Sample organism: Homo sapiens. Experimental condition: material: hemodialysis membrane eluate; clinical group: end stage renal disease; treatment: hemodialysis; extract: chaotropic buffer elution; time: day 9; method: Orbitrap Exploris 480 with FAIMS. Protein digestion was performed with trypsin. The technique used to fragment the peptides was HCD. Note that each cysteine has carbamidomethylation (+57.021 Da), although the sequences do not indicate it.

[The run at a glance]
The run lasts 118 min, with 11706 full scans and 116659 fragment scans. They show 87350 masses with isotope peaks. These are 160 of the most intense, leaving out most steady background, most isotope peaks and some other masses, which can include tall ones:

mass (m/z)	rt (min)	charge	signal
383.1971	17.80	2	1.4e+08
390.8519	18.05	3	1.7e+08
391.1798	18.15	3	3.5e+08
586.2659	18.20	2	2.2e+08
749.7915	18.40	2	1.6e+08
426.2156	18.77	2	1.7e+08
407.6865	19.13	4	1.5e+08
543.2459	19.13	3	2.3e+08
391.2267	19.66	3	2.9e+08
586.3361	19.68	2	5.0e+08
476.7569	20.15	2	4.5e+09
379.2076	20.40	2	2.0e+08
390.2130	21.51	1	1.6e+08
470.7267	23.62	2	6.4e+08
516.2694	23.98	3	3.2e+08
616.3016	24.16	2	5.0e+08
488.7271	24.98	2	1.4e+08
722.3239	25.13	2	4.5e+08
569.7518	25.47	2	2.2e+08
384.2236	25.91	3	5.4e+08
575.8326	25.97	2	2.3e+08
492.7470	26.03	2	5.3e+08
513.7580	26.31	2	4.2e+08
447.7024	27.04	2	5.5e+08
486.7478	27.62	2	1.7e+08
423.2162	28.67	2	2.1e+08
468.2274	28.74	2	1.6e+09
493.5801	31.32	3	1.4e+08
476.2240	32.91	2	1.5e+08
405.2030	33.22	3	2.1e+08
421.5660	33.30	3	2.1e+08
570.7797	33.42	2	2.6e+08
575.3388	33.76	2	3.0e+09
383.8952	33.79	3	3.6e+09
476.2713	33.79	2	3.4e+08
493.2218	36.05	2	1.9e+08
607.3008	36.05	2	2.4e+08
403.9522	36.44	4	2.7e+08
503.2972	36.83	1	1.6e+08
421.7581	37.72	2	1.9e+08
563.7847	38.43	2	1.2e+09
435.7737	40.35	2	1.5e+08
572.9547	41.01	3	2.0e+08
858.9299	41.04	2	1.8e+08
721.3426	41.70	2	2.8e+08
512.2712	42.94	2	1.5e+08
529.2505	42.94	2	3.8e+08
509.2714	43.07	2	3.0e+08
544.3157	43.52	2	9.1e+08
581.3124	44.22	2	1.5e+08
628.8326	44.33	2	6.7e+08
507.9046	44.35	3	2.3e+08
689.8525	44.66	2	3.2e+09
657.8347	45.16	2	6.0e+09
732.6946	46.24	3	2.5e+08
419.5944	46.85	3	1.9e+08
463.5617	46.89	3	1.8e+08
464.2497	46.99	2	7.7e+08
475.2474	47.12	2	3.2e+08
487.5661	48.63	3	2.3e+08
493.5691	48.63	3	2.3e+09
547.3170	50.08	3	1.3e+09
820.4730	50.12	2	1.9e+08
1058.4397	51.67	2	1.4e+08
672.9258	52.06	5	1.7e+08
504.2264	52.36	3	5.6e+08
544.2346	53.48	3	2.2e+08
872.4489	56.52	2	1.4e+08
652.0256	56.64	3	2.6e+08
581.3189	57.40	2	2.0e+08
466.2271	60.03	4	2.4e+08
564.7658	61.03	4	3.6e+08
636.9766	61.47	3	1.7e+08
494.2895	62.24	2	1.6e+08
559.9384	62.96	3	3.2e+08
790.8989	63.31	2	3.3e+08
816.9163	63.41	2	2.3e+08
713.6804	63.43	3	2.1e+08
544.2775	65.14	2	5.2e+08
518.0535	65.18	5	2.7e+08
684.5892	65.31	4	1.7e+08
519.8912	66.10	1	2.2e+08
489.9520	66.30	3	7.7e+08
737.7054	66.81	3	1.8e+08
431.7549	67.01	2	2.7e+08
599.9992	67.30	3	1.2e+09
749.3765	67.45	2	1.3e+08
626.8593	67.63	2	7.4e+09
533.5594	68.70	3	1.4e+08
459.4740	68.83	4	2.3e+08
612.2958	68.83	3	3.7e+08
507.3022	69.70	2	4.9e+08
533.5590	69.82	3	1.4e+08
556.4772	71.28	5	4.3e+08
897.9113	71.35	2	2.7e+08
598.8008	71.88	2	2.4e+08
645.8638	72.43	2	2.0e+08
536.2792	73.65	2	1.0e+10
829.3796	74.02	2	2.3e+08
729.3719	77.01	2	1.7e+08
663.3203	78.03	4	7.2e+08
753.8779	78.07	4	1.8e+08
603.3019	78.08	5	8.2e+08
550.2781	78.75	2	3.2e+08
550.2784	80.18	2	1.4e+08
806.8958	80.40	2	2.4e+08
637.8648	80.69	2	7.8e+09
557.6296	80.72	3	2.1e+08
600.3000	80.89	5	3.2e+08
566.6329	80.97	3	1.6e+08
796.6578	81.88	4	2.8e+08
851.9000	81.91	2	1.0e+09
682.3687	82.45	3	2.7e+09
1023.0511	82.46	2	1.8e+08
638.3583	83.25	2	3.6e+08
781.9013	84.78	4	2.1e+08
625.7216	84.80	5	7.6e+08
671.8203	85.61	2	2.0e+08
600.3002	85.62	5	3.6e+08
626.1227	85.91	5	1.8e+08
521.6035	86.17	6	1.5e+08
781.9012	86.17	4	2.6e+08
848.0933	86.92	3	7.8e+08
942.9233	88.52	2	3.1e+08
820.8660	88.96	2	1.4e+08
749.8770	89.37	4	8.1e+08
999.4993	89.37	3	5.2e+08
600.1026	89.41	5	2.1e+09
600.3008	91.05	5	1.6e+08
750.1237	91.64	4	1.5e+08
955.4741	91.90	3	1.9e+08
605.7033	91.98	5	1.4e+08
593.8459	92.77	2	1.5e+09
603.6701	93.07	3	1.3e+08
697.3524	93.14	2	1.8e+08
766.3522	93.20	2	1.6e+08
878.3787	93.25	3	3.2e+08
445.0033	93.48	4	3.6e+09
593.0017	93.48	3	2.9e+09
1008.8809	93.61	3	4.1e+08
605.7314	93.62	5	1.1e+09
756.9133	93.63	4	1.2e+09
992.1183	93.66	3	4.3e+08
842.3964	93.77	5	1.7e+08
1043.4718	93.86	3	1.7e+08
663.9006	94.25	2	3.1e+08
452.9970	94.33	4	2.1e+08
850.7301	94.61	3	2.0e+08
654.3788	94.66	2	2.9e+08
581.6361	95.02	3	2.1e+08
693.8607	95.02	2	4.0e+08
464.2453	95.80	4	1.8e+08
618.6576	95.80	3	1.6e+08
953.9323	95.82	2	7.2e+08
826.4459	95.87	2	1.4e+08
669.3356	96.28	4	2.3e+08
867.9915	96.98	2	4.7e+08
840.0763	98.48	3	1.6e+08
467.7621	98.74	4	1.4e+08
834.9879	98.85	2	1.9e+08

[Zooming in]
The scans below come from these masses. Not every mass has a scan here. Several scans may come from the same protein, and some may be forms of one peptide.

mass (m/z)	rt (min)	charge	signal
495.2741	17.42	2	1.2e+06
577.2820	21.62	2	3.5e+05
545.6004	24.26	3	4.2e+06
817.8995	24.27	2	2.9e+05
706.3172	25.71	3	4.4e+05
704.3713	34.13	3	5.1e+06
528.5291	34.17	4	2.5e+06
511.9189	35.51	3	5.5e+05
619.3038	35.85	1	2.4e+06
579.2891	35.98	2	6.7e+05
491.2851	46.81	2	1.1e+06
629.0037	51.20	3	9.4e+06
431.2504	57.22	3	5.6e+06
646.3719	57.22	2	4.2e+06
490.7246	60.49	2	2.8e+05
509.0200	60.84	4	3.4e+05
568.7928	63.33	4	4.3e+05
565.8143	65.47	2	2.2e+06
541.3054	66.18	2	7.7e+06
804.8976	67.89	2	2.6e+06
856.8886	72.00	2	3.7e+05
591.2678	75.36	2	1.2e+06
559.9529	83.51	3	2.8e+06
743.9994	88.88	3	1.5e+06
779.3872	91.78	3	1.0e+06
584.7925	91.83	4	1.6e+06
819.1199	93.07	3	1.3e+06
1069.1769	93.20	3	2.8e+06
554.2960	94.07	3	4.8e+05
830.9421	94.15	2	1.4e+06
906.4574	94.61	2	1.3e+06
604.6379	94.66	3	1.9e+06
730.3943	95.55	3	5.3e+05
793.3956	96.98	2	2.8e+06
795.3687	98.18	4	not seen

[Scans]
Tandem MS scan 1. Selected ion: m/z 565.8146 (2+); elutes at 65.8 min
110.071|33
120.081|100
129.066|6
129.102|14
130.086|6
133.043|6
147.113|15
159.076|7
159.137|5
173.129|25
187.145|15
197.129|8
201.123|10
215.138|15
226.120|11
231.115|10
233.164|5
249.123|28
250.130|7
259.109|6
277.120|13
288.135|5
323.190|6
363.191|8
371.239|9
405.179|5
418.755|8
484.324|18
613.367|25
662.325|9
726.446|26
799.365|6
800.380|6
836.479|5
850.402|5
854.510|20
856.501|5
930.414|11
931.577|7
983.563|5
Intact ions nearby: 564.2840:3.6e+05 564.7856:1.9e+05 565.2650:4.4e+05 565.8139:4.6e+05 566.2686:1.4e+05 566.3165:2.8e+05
Fragment ions: 215.14 y2 | 371.24 y3 | 484.32 y4 | 613.37 y5 | 726.45 y6 | 854.51 y7 | 983.56 y8 | 277.12 b2 | 405.18 b3 | 197.13 y2-H2O | 418.76 y7-H2O²⁺ | 259.11 b2-H2O | 249.12 a2 | 120.08 imm F
Candidates:
- FEQLELRPV	high, 99%
Source protein: Complement C4-B (C4B, P0C0L5) (or a close relative)

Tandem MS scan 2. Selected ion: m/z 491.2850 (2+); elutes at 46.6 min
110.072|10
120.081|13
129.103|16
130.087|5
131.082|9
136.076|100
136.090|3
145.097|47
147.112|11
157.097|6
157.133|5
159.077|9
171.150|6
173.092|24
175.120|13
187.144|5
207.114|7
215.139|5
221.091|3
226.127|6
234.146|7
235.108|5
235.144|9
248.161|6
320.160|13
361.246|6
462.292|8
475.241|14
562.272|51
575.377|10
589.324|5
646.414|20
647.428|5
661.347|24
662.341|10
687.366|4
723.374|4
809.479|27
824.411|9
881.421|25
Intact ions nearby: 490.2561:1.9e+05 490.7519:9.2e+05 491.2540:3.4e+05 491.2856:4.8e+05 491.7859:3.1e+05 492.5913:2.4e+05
Fragment ions: 147.11 y1 | 248.16 y2 | 361.25 y3 | 462.29 y4 | 575.38 y5 | 646.41 y6 | 809.48 y7 | 173.09 b2 | 129.10 y1-H2O | 130.09 y1-NH3 | 145.10 a2 | 187.14 internal-LT-CO | 207.11 internal-AY-CO | 215.14 internal-LT | 235.11 internal-AY | 136.08 imm Y
Candidates:
- TAYALTLTK	high, 99%
Source protein: Complement C4-B (C4B, P0C0L5) (or a close relative)

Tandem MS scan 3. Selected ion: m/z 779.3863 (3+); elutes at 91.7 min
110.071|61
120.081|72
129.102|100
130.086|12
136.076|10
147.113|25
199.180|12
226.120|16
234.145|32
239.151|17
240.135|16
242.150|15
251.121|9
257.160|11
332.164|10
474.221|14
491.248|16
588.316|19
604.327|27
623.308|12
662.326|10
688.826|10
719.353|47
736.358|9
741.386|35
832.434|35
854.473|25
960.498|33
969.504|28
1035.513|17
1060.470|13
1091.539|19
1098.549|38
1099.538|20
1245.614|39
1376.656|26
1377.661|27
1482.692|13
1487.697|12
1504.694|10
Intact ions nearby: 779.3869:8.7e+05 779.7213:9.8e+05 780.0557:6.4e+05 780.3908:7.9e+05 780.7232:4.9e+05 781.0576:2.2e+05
Fragment ions: 147.11 y1 | 234.15 y2 | 491.25 y4 | 604.33 y5 | 741.39 y6 | 854.47 y7 | 969.50 y8 | 1098.55 y9 | 1245.61 y10 | 623.31 y10²⁺ | 1376.66 y11 | 688.83 y11²⁺ | 1504.69 y12 | 257.16 b2 | 588.32 b5 | 719.35 b6 | 832.43 b7 | 960.50 b8 | 1091.54 b9 | 1482.69 b12 | 129.10 y1-H2O | 130.09 y1-NH3 | 474.22 y4-NH3 | 1487.70 y12-NH3 | 239.15 b2-H2O | 240.14 b2-NH3 | 120.08 b2-H2O²⁺ | 242.15 internal-LQ | 332.16 internal-SLM | 110.07 imm H | 1377.66 y11 isotope
Candidates:
- KQSLMMLQMFEDLHIQESK	high, 99%
Source protein: Multimerin-1 (MMRN1, Q13201)

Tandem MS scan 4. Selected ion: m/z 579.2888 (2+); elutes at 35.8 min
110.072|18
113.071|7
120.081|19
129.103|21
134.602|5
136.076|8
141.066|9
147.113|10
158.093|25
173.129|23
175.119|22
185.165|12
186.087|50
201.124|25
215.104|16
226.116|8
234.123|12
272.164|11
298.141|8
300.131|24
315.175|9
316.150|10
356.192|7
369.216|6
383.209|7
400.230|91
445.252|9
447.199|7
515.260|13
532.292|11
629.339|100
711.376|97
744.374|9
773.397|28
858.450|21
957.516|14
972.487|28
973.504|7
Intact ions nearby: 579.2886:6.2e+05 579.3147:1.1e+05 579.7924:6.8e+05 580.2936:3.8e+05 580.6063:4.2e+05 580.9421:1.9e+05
Fragment ions: 175.12 y1 | 400.23 y3 | 515.26 y4 | 711.38 y6 | 356.19 y6²⁺ | 858.45 y7 | 972.49 y8 | 186.09 b2 | 300.13 b3 | 447.20 b4 | 383.21 y3-NH3 | 158.09 a2 | 215.10 internal-VD | 120.08 imm F
Candidates:
- NANFPVDPQR	high, 99%
Source protein: S-formylglutathione hydrolase (ESD, P10768)

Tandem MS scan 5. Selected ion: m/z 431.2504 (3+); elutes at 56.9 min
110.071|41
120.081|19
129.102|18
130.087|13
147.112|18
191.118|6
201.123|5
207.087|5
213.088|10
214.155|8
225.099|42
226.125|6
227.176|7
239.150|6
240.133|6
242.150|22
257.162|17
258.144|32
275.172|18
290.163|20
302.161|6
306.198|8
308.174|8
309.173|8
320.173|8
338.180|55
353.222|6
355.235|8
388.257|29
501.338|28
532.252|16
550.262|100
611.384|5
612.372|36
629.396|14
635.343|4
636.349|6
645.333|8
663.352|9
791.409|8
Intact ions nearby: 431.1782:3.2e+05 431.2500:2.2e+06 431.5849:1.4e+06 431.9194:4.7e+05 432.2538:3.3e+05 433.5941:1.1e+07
Fragment ions: 147.11 y1 | 275.17 y2 | 388.26 y3 | 501.34 y4 | 629.40 y5 | 225.10 b2 | 338.18 b3 | 550.26 b5 | 663.35 b6 | 791.41 b7 | 129.10 y1-H2O | 130.09 y1-NH3 | 257.16 y2-H2O | 258.14 y2-NH3 | 612.37 y5-NH3 | 207.09 b2-H2O | 320.17 b3-H2O | 532.25 b5-H2O | 645.33 b6-H2O | 201.12 internal-SL | 213.09 internal-PD | 214.16 internal-IQ-CO | 227.18 internal-LL | 242.15 internal-IQ | 355.24 internal-IQL | 110.07 imm H
Candidates:
- HSLPDIQLLQK	high, 99%
Source protein: Multimerin-1 (MMRN1, Q13201)

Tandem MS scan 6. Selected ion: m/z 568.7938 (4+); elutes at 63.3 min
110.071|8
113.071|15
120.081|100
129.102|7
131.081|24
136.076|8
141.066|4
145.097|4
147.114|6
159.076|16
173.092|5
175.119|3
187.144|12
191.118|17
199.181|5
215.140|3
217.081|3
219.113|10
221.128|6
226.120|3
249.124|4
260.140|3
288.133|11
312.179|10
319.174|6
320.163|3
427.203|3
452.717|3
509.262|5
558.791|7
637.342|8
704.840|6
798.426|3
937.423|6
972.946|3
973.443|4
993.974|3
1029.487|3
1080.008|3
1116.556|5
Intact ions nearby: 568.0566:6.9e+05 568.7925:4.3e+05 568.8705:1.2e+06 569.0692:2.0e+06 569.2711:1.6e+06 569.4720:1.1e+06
Fragment ions: -
Candidates: none found

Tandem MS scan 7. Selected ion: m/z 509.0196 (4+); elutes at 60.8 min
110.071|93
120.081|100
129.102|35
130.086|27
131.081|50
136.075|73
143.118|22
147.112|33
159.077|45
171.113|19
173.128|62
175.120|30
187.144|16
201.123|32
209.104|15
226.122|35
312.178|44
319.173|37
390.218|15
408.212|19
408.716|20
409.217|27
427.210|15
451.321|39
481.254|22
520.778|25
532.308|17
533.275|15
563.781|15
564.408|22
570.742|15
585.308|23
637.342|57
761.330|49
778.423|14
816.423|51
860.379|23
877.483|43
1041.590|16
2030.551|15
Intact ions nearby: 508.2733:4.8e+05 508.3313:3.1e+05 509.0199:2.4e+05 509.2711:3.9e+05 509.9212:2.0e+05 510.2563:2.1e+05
Fragment ions: 175.12 y1 | 312.18 y2 | 427.21 y3 | 637.34 y5 | 319.17 y5²⁺ | 778.42 b6 | 877.48 b7 | 520.78 b8²⁺ | 585.31 b9²⁺ | 390.22 b3-NH3 | 110.07 imm H | 136.08 imm Y
Candidates:
- IHREELVYELNPLDHR	high, 99%
Source protein: Complement C4-B (C4B, P0C0L5) (or a close relative)

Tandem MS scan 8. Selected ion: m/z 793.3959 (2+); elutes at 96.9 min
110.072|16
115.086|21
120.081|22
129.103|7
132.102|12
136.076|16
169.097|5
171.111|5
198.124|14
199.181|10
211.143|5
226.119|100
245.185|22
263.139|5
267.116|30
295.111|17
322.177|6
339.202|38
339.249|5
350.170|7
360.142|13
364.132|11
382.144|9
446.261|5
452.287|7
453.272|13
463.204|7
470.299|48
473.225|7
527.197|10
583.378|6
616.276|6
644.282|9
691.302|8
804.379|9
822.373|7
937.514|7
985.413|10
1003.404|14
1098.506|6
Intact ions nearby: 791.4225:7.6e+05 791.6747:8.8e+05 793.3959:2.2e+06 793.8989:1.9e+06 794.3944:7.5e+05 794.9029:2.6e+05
Fragment ions: 132.10 y1 | 245.19 y2 | 470.30 y4 | 583.38 y5 | 295.11 b2 | 382.14 b3 | 644.28 b5 | 1003.40 b8 | 452.29 y4-H2O | 453.27 y4-NH3 | 364.13 b3-H2O | 527.20 b4-H2O | 985.41 b8-H2O | 267.12 a2 | 616.28 a5 | 339.20 internal-LPQ | 350.17 internal-SYV | 360.14 internal-TEE | 473.23 internal-TEEL | 136.08 imm Y
Candidates:
- MYSYVTEELPQLI	high, 99%
Source protein: S-formylglutathione hydrolase (ESD, P10768)

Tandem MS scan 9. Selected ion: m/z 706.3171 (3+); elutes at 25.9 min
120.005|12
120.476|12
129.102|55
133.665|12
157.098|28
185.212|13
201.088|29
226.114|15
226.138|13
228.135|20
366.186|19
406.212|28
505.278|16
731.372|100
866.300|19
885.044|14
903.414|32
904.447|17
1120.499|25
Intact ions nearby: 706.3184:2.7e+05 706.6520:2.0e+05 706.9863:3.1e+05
Fragment ions: 406.21 y3 | 505.28 y4 | 731.37 y6 | 366.19 y6²⁺ | 903.41 y8 | 157.10 b2 | 228.14 b3 | 129.10 a2 | 201.09 internal-AE
Candidates:
- GVAEQQQQQGCGDPEVMQK	fairly high, 90%
Source protein: Multimerin-1 (MMRN1, Q13201)

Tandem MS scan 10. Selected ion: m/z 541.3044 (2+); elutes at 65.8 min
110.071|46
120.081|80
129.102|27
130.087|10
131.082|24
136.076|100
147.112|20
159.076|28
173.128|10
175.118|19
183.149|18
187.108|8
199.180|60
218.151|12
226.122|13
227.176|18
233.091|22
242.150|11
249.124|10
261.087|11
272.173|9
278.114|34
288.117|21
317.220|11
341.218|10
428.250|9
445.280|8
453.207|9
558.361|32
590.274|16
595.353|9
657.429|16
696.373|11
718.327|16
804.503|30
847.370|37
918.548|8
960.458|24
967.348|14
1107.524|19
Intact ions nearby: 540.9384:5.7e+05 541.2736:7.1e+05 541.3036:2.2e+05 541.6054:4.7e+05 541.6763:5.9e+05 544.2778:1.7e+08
Fragment ions: 147.11 y1 | 218.15 y2 | 317.22 y3 | 445.28 y4 | 558.36 y5 | 657.43 y6 | 804.50 y7 | 918.55 y8 | 278.11 b2 | 129.10 y1-H2O | 130.09 y1-NH3 | 428.25 y4-NH3 | 261.09 b2-NH3 | 242.15 internal-LQ | 341.22 internal-VLQ | 120.08 imm F | 136.08 imm Y
Candidates:
- YNFVLQVAK	high, 99%
Source protein: Multimerin-1 (MMRN1, Q13201)

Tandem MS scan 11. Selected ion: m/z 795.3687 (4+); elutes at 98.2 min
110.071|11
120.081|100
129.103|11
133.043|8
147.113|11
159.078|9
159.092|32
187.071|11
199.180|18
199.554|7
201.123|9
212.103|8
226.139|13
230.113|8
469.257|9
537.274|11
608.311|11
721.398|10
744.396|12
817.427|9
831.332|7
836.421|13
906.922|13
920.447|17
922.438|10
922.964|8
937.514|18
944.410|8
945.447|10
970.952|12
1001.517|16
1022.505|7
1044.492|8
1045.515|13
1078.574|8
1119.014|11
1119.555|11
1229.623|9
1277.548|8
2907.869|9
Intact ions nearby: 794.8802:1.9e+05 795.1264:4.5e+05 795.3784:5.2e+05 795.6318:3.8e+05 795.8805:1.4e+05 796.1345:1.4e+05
Fragment ions: 147.11 y1 | 537.27 y5 | 608.31 y6 | 721.40 y7 | 836.42 y8 | 1022.51 y9 | 906.92 y15²⁺ | 970.95 y16²⁺ | 1044.49 y17²⁺ | 187.07 b2 | 831.33 b8 | 944.41 b9 | 129.10 y1-H2O | 1277.55 b21-NH3²⁺ | 159.08 a2 | 212.10 internal-ATG-H2O | 230.11 internal-ATG | 120.08 imm F | 133.04 imm C(cam) | 159.09 imm W
Candidates:
- GECQAEGVLFFQGDREWFWDLATGTMK	fairly high, 90%
Source protein: Hemopexin (HPX, P02790)

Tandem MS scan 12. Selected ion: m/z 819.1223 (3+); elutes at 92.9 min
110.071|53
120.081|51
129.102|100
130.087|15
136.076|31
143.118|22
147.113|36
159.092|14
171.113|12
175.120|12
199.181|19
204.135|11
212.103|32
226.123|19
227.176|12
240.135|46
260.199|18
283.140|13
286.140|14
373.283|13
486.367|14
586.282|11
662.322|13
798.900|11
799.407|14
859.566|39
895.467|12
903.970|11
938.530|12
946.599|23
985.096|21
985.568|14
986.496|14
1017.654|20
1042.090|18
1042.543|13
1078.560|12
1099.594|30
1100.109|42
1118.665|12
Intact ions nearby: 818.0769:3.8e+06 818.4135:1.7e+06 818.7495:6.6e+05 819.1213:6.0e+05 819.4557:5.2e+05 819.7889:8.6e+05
Fragment ions: 147.11 y1 | 260.20 y2 | 373.28 y3 | 486.37 y4 | 859.57 y7 | 946.60 y8 | 1042.09 y19²⁺ | 1099.59 y20²⁺ | 798.90 b15²⁺ | 903.97 b17²⁺ | 129.10 y1-H2O | 130.09 y1-NH3 | 240.14 b2-H2O | 895.47 b17-NH3²⁺ | 286.14 internal-N[Deamidated]GI | 136.08 imm Y | 799.41 b15²⁺ isotope
Candidates:
- EKDN[Deamidated]GIRPPSLETASPLYLLLK	medium, 80%
- something unlisted	very low, 20%
Source protein: Protein 4.2 (EPB42, P16452), if the peptide is right

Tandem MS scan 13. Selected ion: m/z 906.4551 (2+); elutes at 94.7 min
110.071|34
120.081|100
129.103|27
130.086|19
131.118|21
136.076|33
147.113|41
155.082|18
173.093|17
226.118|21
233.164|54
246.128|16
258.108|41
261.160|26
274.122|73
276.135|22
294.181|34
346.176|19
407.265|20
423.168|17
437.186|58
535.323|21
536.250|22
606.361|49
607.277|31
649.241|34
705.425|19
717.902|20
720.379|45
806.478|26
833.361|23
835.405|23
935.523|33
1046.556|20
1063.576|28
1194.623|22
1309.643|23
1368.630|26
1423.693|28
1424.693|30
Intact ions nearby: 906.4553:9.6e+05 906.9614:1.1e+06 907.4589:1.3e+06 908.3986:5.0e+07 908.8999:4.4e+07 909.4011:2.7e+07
Fragment ions: 147.11 y1 | 294.18 y2 | 407.27 y3 | 535.32 y4 | 606.36 y5 | 705.43 y6 | 806.48 y7 | 935.52 y8 | 1063.58 y9 | 1194.62 y10 | 1309.64 y11 | 1423.69 y12 | 261.16 b2 | 129.10 y1-H2O | 130.09 y1-NH3 | 1046.56 y9-NH3 | 233.16 a2 | 258.11 internal-QE | 276.14 internal-FQ | 120.08 imm F | 1424.69 y12 isotope
Candidates:
- IFQNDMQETVAQLFK	high, 99%
Source protein: Multimerin-1 (MMRN1, Q13201)

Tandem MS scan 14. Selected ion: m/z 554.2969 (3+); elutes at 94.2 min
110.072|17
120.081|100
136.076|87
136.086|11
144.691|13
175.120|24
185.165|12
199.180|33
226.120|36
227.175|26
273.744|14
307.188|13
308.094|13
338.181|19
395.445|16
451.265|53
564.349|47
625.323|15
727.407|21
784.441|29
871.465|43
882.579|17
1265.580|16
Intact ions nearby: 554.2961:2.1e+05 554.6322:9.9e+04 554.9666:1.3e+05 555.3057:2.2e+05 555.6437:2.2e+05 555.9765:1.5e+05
Fragment ions: 175.12 y1 | 338.18 y2 | 451.27 y3 | 564.35 y4 | 727.41 y5 | 784.44 y6 | 871.47 y7 | 199.18 internal-LL-CO | 227.18 internal-LL | 120.08 imm F | 136.08 imm Y
Candidates:
- FPPVTTFSGYLLYR	high, 99%
Source protein: Multimerin-1 (MMRN1, Q13201)

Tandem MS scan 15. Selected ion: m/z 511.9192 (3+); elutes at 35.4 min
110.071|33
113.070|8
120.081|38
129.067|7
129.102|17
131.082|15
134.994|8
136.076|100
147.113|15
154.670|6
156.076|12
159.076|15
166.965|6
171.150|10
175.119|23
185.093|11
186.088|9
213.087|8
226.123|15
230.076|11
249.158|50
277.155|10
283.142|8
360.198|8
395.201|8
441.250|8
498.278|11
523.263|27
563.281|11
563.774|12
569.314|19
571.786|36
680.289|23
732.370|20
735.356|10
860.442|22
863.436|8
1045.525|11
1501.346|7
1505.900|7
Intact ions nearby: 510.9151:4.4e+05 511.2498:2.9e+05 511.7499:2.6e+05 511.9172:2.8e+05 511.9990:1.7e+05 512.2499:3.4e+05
Fragment ions: 175.12 y1 | 498.28 y4 | 569.31 y5 | 732.37 y6 | 860.44 y7 | 1045.53 y9 | 523.26 y9²⁺ | 571.79 y10²⁺ | 277.16 b2 | 563.28 y10-NH3²⁺ | 249.16 a2 | 131.08 internal-AS-CO | 159.08 internal-AS | 185.09 internal-DP-CO | 186.09 internal-GQ | 213.09 internal-DP | 283.14 internal-PGQ | 395.20 internal-ASHV | 110.07 imm H | 136.08 imm Y
Candidates:
- LYDPGQQYASHVR	high, 99%
Source protein: Rho GTPase-activating protein 45 (ARHGAP45, Q92619)

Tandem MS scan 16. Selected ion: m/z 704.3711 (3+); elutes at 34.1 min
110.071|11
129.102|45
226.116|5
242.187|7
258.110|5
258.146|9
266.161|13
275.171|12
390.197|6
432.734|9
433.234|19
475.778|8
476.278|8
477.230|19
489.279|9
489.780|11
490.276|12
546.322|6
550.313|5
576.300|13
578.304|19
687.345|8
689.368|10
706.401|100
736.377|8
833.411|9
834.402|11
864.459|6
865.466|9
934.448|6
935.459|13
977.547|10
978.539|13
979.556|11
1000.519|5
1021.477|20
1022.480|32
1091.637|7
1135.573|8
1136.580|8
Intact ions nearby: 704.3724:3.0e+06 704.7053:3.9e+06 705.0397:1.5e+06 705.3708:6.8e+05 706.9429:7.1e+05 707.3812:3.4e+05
Fragment ions: 275.17 y2 | 390.20 y3 | 477.23 y4 | 576.30 y5 | 833.41 y7 | 934.45 y8 | 1021.48 y9 | 935.46 y16²⁺ | 242.19 b2 | 864.46 b7 | 432.73 b7²⁺ | 977.55 b8 | 489.28 b8²⁺ | 129.10 y1-H2O | 258.15 y2-NH3 | 110.07 imm H
Candidates:
- LKEVHEQLLSTEQVSDQK	high, 99%
Source protein: Multimerin-1 (MMRN1, Q13201)

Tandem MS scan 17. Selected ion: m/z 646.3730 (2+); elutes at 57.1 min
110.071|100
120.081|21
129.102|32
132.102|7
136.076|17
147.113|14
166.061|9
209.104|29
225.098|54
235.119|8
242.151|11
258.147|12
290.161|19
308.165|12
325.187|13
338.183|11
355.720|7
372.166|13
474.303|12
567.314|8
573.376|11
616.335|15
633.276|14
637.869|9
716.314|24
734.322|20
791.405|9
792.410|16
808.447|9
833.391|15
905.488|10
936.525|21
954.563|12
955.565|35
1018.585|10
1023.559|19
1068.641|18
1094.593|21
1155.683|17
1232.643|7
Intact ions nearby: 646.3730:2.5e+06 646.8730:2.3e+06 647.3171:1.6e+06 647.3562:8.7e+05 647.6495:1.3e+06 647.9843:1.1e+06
Same neutral mass as scan 5, at another charge and at about the same time. The peaks in common include that scan's b2, b3, b7 and y1.
Fragment ions: 147.11 y1 | 954.56 y8 | 225.10 b2 | 338.18 b3 | 791.41 b7 | 129.10 y1-H2O | 258.15 y2-NH3 | 567.31 internal-PDIQL | 110.07 imm H
Candidates:
- HSLPDIQLLQK	fairly high, 90%
Source protein: Multimerin-1 (MMRN1, Q13201)
Probably mixed in: NPLVWVHASPEHVVVTR [z=3] - 325.19 b3 | 474.30 y4 | 573.38 y5 | 936.53 y8 | 1023.56 y9 | 1094.59 y10

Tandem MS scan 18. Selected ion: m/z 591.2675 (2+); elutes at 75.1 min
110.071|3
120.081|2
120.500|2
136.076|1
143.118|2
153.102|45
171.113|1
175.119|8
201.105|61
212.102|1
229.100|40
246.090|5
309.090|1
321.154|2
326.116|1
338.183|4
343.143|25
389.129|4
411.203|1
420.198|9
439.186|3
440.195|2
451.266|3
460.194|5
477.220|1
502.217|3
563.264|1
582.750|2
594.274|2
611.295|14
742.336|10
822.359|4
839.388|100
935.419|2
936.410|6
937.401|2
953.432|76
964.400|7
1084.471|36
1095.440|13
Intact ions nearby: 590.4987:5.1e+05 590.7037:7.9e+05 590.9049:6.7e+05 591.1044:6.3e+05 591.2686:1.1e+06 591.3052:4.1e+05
Fragment ions: 175.12 y1 | 338.18 y2 | 451.27 y3 | 611.30 y4 | 742.34 y5 | 839.39 y6 | 420.20 y6²⁺ | 953.43 y7 | 477.22 y7²⁺ | 1084.47 y8 | 229.10 b2 | 343.14 b3 | 440.20 b4 | 321.15 y2-NH3 | 594.27 y4-NH3 | 822.36 y6-NH3 | 936.41 y7-NH3 | 326.12 b3-NH3 | 201.11 a2 | 582.75 prec-NH3²⁺ | 212.10 internal-NP | 246.09 internal-MN | 389.13 internal-PMC | 502.22 internal-PMCI | 136.08 imm Y
Candidates:
- PMNPMCIYR	high, 99%
Source protein: Antithrombin-III (SERPINC1, P01008)

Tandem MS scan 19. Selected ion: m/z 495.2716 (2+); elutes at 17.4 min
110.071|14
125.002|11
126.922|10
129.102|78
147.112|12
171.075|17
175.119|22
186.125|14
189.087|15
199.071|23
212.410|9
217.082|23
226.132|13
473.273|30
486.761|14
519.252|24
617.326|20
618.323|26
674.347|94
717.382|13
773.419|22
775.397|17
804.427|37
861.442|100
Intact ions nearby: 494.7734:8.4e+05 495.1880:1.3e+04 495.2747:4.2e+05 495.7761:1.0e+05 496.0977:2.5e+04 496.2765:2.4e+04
Fragment ions: 175.12 y1 | 519.25 y4 | 618.32 y5 | 717.38 y6 | 804.43 y7 | 861.44 y8 | 186.13 b2 | 486.76 prec-NH3²⁺
Candidates:
- KGSVVTNER	high, 99%
Source protein: Multimerin-1 (MMRN1, Q13201)

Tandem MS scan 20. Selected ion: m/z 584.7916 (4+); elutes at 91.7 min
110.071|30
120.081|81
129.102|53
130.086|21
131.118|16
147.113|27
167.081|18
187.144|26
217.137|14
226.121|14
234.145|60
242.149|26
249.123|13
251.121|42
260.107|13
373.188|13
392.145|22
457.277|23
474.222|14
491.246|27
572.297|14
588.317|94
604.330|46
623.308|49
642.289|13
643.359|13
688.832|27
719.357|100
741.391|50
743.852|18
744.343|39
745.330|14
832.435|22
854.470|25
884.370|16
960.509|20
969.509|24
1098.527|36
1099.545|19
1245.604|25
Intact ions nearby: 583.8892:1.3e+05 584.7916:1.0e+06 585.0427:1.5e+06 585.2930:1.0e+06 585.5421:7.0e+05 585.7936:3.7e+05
The same neutral mass as scan 3, in a different charge state and at about the same time. Shared peaks include scan 3's y5, y6, y7, y8, y9, y10, y10²⁺ and y11²⁺.
Fragment ions: 147.11 y1 | 234.15 y2 | 491.25 y4 | 604.33 y5 | 741.39 y6 | 854.47 y7 | 969.51 y8 | 1098.53 y9 | 1245.60 y10 | 623.31 y10²⁺ | 688.83 y11²⁺ | 457.28 b4 | 588.32 b5 | 719.36 b6 | 832.44 b7 | 960.51 b8 | 129.10 y1-H2O | 130.09 y1-NH3 | 474.22 y4-NH3 | 743.85 y12-H2O²⁺ | 744.34 y12-NH3²⁺ | 120.08 b2-H2O²⁺ | 242.15 internal-LQ | 260.11 internal-QM | 373.19 internal-MLQ | 392.15 internal-FED | 110.07 imm H
Candidates:
- KQSLMMLQMFEDLHIQESK	high, 99%
Source protein: Multimerin-1 (MMRN1, Q13201)

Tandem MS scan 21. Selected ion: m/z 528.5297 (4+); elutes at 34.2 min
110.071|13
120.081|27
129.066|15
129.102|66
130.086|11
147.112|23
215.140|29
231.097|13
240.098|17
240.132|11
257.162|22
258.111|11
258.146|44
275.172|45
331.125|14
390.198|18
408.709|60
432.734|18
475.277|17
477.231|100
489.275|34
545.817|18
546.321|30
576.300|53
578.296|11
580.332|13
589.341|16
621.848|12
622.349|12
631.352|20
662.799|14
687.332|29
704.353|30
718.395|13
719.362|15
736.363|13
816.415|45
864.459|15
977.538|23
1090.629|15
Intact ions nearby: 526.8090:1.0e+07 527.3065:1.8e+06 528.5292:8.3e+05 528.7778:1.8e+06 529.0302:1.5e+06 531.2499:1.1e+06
Same neutral mass as scan 16, in a different charge state and at about the same time. Recurring here: that scan's b7, b7²⁺, b8, b8²⁺, y2, y3, y4 and y5.
Fragment ions: 147.11 y1 | 275.17 y2 | 390.20 y3 | 477.23 y4 | 576.30 y5 | 704.35 y6 | 864.46 b7 | 432.73 b7²⁺ | 977.54 b8 | 489.28 b8²⁺ | 1090.63 b9 | 545.82 b9²⁺ | 589.34 b10²⁺ | 129.10 y1-H2O | 130.09 y1-NH3 | 257.16 y2-H2O | 258.15 y2-NH3 | 687.33 y6-NH3 | 718.40 b6-H2O | 580.33 b10-H2O²⁺ | 631.35 b11-NH3²⁺ | 231.10 internal-TE | 240.10 internal-EQ-H2O | 258.11 internal-EQ | 331.13 internal-SDQ | 110.07 imm H
Candidates:
- LKEVHEQLLSTEQVSDQK	high, 99%
Source protein: Multimerin-1 (MMRN1, Q13201)

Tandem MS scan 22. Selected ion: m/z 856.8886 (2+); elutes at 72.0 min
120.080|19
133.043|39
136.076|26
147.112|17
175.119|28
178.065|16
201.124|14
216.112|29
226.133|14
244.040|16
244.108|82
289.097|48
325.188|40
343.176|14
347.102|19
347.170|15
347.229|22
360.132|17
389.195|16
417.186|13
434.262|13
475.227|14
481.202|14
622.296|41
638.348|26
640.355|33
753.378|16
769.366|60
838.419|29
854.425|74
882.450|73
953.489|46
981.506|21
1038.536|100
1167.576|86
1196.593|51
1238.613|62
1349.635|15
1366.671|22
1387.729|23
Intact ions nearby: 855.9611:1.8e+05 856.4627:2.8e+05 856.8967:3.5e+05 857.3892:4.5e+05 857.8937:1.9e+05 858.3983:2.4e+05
Fragment ions: 175.12 y1 | 347.17 y3 | 475.23 y4 | 622.30 y5 | 769.37 y6 | 882.45 y7 | 981.51 y8 | 1038.54 y9 | 1167.58 y10 | 1238.61 y11 | 1366.67 y12 | 347.10 b3 | 1349.64 y12-NH3 | 289.10 internal-CQ | 360.13 internal-CQA | 120.08 imm F | 133.04 imm C(cam)
Candidates:
- GECQAEGVLFFQGDR	high, 99%
Source protein: Hemopexin (HPX, P02790)

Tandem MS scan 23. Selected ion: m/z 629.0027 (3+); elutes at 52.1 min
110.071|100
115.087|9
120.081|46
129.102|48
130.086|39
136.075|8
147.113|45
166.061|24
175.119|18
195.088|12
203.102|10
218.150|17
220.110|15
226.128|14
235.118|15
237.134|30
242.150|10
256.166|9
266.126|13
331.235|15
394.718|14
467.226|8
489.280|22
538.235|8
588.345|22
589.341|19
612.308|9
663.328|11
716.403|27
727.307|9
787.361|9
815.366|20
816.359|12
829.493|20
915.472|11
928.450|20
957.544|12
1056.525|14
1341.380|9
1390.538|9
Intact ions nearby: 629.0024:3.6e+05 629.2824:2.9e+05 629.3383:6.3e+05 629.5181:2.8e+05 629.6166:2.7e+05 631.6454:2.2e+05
Fragment ions: 175.12 y1 | 489.28 y4 | 588.35 y5 | 716.40 y6 | 829.49 y7 | 957.54 y8 | 815.37 b7 | 928.45 b8 | 1056.53 b9 | 727.31 b6-NH3
Candidates:
- TNERDQALQLQVLNSR	fairly high, 90%
Source protein: Multimerin-1 (MMRN1, Q13201)

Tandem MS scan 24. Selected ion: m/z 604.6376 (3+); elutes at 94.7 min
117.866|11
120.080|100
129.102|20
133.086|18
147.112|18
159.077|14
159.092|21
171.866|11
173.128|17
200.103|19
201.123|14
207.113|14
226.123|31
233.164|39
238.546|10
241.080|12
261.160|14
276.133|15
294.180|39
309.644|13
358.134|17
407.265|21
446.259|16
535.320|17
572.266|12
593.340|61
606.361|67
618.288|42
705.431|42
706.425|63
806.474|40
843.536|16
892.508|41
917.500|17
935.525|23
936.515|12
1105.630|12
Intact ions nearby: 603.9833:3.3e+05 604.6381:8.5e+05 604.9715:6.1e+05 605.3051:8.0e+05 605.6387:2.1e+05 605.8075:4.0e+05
Same neutral mass as scan 13, at another charge and at about the same time. The peaks in common include scan 13's y1, y2, y3, y4, y5, y6, y7 and y8.
Fragment ions: 147.11 y1 | 294.18 y2 | 407.27 y3 | 535.32 y4 | 606.36 y5 | 705.43 y6 | 806.47 y7 | 935.53 y8 | 261.16 b2 | 618.29 b5 | 129.10 y1-H2O | 917.50 y8-H2O | 233.16 a2 | 173.13 internal-TV-CO | 200.10 internal-AQ | 201.12 internal-TV | 276.13 internal-FQ | 358.13 internal-QND | 120.08 imm F
Candidates:
- IFQNDMQETVAQLFK	high, 99%
Source protein: Multimerin-1 (MMRN1, Q13201)

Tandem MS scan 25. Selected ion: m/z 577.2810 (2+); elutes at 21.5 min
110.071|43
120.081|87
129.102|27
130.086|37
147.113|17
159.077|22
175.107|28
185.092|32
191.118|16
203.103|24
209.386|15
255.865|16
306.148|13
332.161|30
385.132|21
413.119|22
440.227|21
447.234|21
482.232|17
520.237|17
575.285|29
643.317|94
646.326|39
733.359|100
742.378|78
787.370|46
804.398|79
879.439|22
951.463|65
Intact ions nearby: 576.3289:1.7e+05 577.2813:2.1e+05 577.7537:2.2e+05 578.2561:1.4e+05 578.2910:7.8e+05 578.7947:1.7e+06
Fragment ions: 447.23 y5 | 575.29 y6 | 646.33 y7 | 733.36 y8 | 804.40 y9 | 951.46 y10 | 203.10 b2 | 787.37 y9-NH3 | 185.09 b2-H2O | 332.16 b3-H2O | 175.11 a2 | 159.08 internal-AS | 120.08 imm F
Candidates:
- TTFASAQGTGGR	high, 99%
Source protein: Protein 4.2 (EPB42, P16452)

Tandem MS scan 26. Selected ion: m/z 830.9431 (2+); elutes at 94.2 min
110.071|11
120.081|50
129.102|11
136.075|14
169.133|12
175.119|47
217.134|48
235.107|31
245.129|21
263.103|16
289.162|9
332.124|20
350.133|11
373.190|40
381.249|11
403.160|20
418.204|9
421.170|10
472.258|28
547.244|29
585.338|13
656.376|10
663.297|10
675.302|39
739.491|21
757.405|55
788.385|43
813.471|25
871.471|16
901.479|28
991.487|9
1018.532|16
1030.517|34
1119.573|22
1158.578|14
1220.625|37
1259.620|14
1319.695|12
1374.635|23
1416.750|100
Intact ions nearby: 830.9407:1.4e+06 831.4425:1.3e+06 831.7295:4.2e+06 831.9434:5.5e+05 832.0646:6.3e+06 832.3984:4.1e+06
Fragment ions: 175.12 y1 | 871.47 y7 | 1018.53 y8 | 1119.57 y9 | 1220.63 y10 | 1319.70 y11 | 1416.75 y12 | 757.41 y13²⁺ | 245.13 b2 | 217.13 a2 | 235.11 internal-FS | 120.08 imm F | 136.08 imm Y
Candidates:
- FPPVTTFSGYLLYR	high, 99%
Source protein: Multimerin-1 (MMRN1, Q13201)
Probably mixed in: DFSALESQLQDTQELLQEENR [z=3] - 263.10 b2 | 289.16 y2 | 350.13 b3 | 418.20 y3 | 421.17 b4 | 547.24 y4 | 663.30 b6 | 675.30 y5 | 788.39 y6 | 1030.52 y8 | 1158.58 y9 | 1259.62 y10

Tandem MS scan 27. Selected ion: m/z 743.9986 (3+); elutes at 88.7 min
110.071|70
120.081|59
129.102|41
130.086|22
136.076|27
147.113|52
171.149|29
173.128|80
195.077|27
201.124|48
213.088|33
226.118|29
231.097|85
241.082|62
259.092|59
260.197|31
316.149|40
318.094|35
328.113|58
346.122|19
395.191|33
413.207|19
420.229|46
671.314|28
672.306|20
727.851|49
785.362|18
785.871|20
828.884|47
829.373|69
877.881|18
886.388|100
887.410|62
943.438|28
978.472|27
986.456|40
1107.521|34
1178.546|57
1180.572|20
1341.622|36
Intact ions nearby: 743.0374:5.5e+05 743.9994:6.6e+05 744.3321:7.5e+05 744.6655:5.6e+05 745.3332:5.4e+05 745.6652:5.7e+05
Fragment ions: 147.11 y1 | 260.20 y2 | 420.23 y3 | 1107.52 y8 | 1178.55 y9 | 1341.62 y10 | 671.31 y10²⁺ | 727.85 y11²⁺ | 785.36 y12²⁺ | 828.88 y13²⁺ | 886.39 y14²⁺ | 986.46 y16²⁺ | 259.09 b2 | 346.12 b3 | 129.10 y1-H2O | 130.09 y1-NH3 | 877.88 y14-NH3²⁺ | 241.08 b2-H2O | 328.11 b3-H2O | 231.10 a2 | 173.13 internal-SL-CO | 201.12 internal-SL | 316.15 internal-SLD | 318.09 internal-DSD | 136.08 imm Y
Candidates:
- EESLDSDLYAE[Dehydrated]LRCM[Oxidation]CIK	low, 55%
- something unlisted	low, 45%
Source protein: Platelet basic protein (PPBP, P02775), if the peptide is right

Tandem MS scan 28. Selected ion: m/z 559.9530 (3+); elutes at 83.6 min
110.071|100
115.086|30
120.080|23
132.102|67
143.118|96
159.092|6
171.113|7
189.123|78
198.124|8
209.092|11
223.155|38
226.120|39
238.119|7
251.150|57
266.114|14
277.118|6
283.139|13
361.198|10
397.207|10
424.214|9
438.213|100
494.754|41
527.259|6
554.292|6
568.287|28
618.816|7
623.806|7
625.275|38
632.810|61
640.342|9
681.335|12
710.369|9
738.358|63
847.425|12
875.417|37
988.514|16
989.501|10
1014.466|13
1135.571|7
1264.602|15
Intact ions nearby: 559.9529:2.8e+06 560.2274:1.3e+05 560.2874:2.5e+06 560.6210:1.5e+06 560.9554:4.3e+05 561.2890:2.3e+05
Fragment ions: 132.10 y1 | 189.12 y2 | 251.15 b2 | 625.28 b5 | 738.36 b6 | 875.42 b7 | 438.21 b7²⁺ | 494.75 b8²⁺ | 1135.57 b9 | 568.29 b9²⁺ | 1264.60 b10 | 632.81 b10²⁺ | 681.34 b11²⁺ | 171.11 y2-H2O | 397.21 y4-NH3 | 361.20 b3-H2O | 623.81 b10-H2O²⁺ | 223.16 a2 | 710.37 a6 | 847.43 a7 | 198.12 internal-PQ-CO | 226.12 internal-PQ | 277.12 internal-FE | 283.14 internal-PQG | 527.26 internal-HIFE | 110.07 imm H | 120.08 imm F
Candidates:
- HLQMDIHIFEPQGI	high, 99%
Source protein: Inter-alpha-trypsin inhibitor heavy chain H4 (ITIH4, Q14624)

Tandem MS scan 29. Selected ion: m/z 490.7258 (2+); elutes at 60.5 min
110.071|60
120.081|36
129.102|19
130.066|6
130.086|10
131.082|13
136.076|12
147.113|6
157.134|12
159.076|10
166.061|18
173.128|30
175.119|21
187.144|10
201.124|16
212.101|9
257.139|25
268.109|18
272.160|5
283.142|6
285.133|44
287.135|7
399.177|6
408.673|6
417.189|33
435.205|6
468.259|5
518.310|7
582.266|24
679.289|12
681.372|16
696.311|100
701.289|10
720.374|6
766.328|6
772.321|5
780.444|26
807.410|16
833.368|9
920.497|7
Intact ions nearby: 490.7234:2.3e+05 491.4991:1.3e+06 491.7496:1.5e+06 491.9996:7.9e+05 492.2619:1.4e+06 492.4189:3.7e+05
Fragment ions: 175.12 y1 | 435.21 y3 | 582.27 y4 | 696.31 y5 | 833.37 y6 | 417.19 y6²⁺ | 285.13 b2 | 399.18 b3 | 287.14 y2-NH3 | 679.29 y5-NH3 | 408.67 y6-NH3²⁺ | 257.14 a2 | 110.07 imm H | 120.08 imm F
Candidates:
- FHNFMER	high, 99%
Source protein: Inter-alpha-trypsin inhibitor heavy chain H4 (ITIH4, Q14624)

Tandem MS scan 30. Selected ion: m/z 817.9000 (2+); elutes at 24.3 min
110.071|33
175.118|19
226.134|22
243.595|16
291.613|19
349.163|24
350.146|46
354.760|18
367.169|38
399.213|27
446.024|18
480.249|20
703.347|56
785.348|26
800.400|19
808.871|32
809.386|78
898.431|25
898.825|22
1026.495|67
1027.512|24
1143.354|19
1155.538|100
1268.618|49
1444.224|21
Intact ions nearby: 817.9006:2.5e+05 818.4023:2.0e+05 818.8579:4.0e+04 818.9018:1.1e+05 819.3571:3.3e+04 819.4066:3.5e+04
Fragment ions: 175.12 y1 | 399.21 y3 | 785.35 y6 | 898.43 y7 | 1026.50 y9 | 1155.54 y10 | 1268.62 y11 | 703.35 y12²⁺ | 367.17 b3 | 480.25 b4 | 349.16 b3-H2O | 350.15 b3-NH3 | 809.39 prec-NH3²⁺ | 110.07 imm H
Candidates:
- QTHLEGALEQEHSR	high, 99%
Source protein: Multimerin-1 (MMRN1, Q13201)

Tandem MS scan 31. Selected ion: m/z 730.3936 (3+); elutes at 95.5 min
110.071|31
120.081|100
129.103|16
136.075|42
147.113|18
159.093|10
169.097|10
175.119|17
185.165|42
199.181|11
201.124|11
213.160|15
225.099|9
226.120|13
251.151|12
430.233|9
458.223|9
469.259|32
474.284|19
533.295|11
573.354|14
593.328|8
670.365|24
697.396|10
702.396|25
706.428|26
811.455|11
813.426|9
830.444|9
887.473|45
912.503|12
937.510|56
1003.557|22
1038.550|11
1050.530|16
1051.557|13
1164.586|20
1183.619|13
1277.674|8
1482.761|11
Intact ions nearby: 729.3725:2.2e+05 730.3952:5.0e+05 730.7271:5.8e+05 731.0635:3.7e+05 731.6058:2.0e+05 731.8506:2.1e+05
Fragment ions: 175.12 y1 | 474.28 y3 | 573.35 y4 | 702.40 y5 | 830.44 y6 | 887.47 y7 | 1050.53 y8 | 1164.59 y9 | 1277.67 y10 | 213.16 b2 | 670.37 b7 | 912.50 b9 | 813.43 y6-NH3 | 185.17 a2 | 136.08 imm Y | 159.09 imm W
Candidates:
- VLTGDALLELNYGQEVWLR	high, 99%
Source protein: Multimerin-1 (MMRN1, Q13201)

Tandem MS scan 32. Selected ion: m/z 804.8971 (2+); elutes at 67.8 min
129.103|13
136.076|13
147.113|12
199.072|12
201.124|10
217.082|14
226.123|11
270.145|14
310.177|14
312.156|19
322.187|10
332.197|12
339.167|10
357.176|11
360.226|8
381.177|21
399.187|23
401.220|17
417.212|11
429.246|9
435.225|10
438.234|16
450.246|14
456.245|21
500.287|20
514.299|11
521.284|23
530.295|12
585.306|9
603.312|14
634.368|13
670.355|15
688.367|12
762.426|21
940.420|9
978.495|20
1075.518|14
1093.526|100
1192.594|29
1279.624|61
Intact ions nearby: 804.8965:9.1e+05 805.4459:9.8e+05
Fragment ions: 147.11 y1 | 435.23 y4 | 978.50 y9 | 1093.53 y10 | 201.12 b2 | 129.10 y1-H2O | 417.21 y4-H2O | 530.30 y5-H2O | 1075.52 y10-H2O
Candidates:
- VTDSLDTLSEISSNK	fairly high, 90%
Source protein: CAP-Gly domain-containing linker protein 4 (CLIP4, Q8N3C7)

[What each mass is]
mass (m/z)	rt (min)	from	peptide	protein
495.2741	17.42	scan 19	KGSVVTNER	MMRN1
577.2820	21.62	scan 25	TTFASAQGTGGR	EPB42
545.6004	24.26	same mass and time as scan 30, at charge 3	QTHLEGALEQEHSR	MMRN1
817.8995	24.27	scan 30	QTHLEGALEQEHSR	MMRN1
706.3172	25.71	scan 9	GVAEQQQQQGCGDPEVMQK	MMRN1
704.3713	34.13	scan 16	LKEVHEQLLSTEQVSDQK	MMRN1
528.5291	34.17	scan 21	LKEVHEQLLSTEQVSDQK	MMRN1
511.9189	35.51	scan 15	LYDPGQQYASHVR	ARHGAP45
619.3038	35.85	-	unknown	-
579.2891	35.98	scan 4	NANFPVDPQR	ESD
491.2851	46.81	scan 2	TAYALTLTK	C4B (or a close relative)
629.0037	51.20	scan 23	TNERDQALQLQVLNSR	MMRN1
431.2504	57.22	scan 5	HSLPDIQLLQK	MMRN1
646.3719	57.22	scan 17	HSLPDIQLLQK	MMRN1
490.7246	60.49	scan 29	FHNFMER	ITIH4
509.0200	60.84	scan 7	IHREELVYELNPLDHR	C4B (or a close relative)
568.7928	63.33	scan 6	unknown	-
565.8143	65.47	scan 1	FEQLELRPV	C4B (or a close relative)
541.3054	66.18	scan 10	YNFVLQVAK	MMRN1
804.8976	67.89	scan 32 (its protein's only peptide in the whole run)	VTDSLDTLSEISSNK	CLIP4 (rests on one peptide)
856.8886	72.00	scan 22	GECQAEGVLFFQGDR	HPX
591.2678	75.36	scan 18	PMNPMCIYR	SERPINC1
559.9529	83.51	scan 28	HLQMDIHIFEPQGI	ITIH4
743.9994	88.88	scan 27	EESLDSDLYAE[Dehydrated]LRCM[Oxidation]CIK (uncertain)	PPBP, if the peptide is right
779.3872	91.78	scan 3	KQSLMMLQMFEDLHIQESK	MMRN1
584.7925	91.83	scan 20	KQSLMMLQMFEDLHIQESK	MMRN1
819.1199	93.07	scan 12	EKDN[Deamidated]GIRPPSLETASPLYLLLK (uncertain)	EPB42, if the peptide is right
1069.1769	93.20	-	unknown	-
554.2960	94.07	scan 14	FPPVTTFSGYLLYR	MMRN1
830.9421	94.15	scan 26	FPPVTTFSGYLLYR	MMRN1
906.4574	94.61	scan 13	IFQNDMQETVAQLFK	MMRN1
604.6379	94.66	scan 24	IFQNDMQETVAQLFK	MMRN1
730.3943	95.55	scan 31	VLTGDALLELNYGQEVWLR	MMRN1
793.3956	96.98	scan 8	MYSYVTEELPQLI	ESD
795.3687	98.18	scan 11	GECQAEGVLFFQGDREWFWDLATGTMK	HPX

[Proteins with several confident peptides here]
- Scans 1, 2 and 7: 3 peptides of Complement C4-B (C4B, P0C0L5). These scans cover residues 846-854, 939-954 and 1196-1204 of its 1744 residues. Each could also come from a close relative.
- Scans 3, 5, 9, 10, 13, 14, 16, 17, 19, 20, 21, 23, 24, 26, 30 and 31: 11 peptides of Multimerin-1 (MMRN1, Q13201). These scans cover residues 305-323, 397-411, 485-498, 513-530, 555-573, 796-804, 882-902, 951-961, 1186-1204 and 1214-1227 of its 1228 residues.
- Scans 4 and 8: 2 peptides of S-formylglutathione hydrolase (ESD, P10768). These scans cover residues 120-142 of its 282 residues.
- Scans 11 and 22: 2 peptides of Hemopexin (HPX, P02790). These scans cover residues 152-178 of its 462 residues.
- Scans 28 and 29: 2 peptides of Inter-alpha-trypsin inhibitor heavy chain H4 (ITIH4, Q14624). These scans cover residues 171-184 and 540-546 of its 930 residues.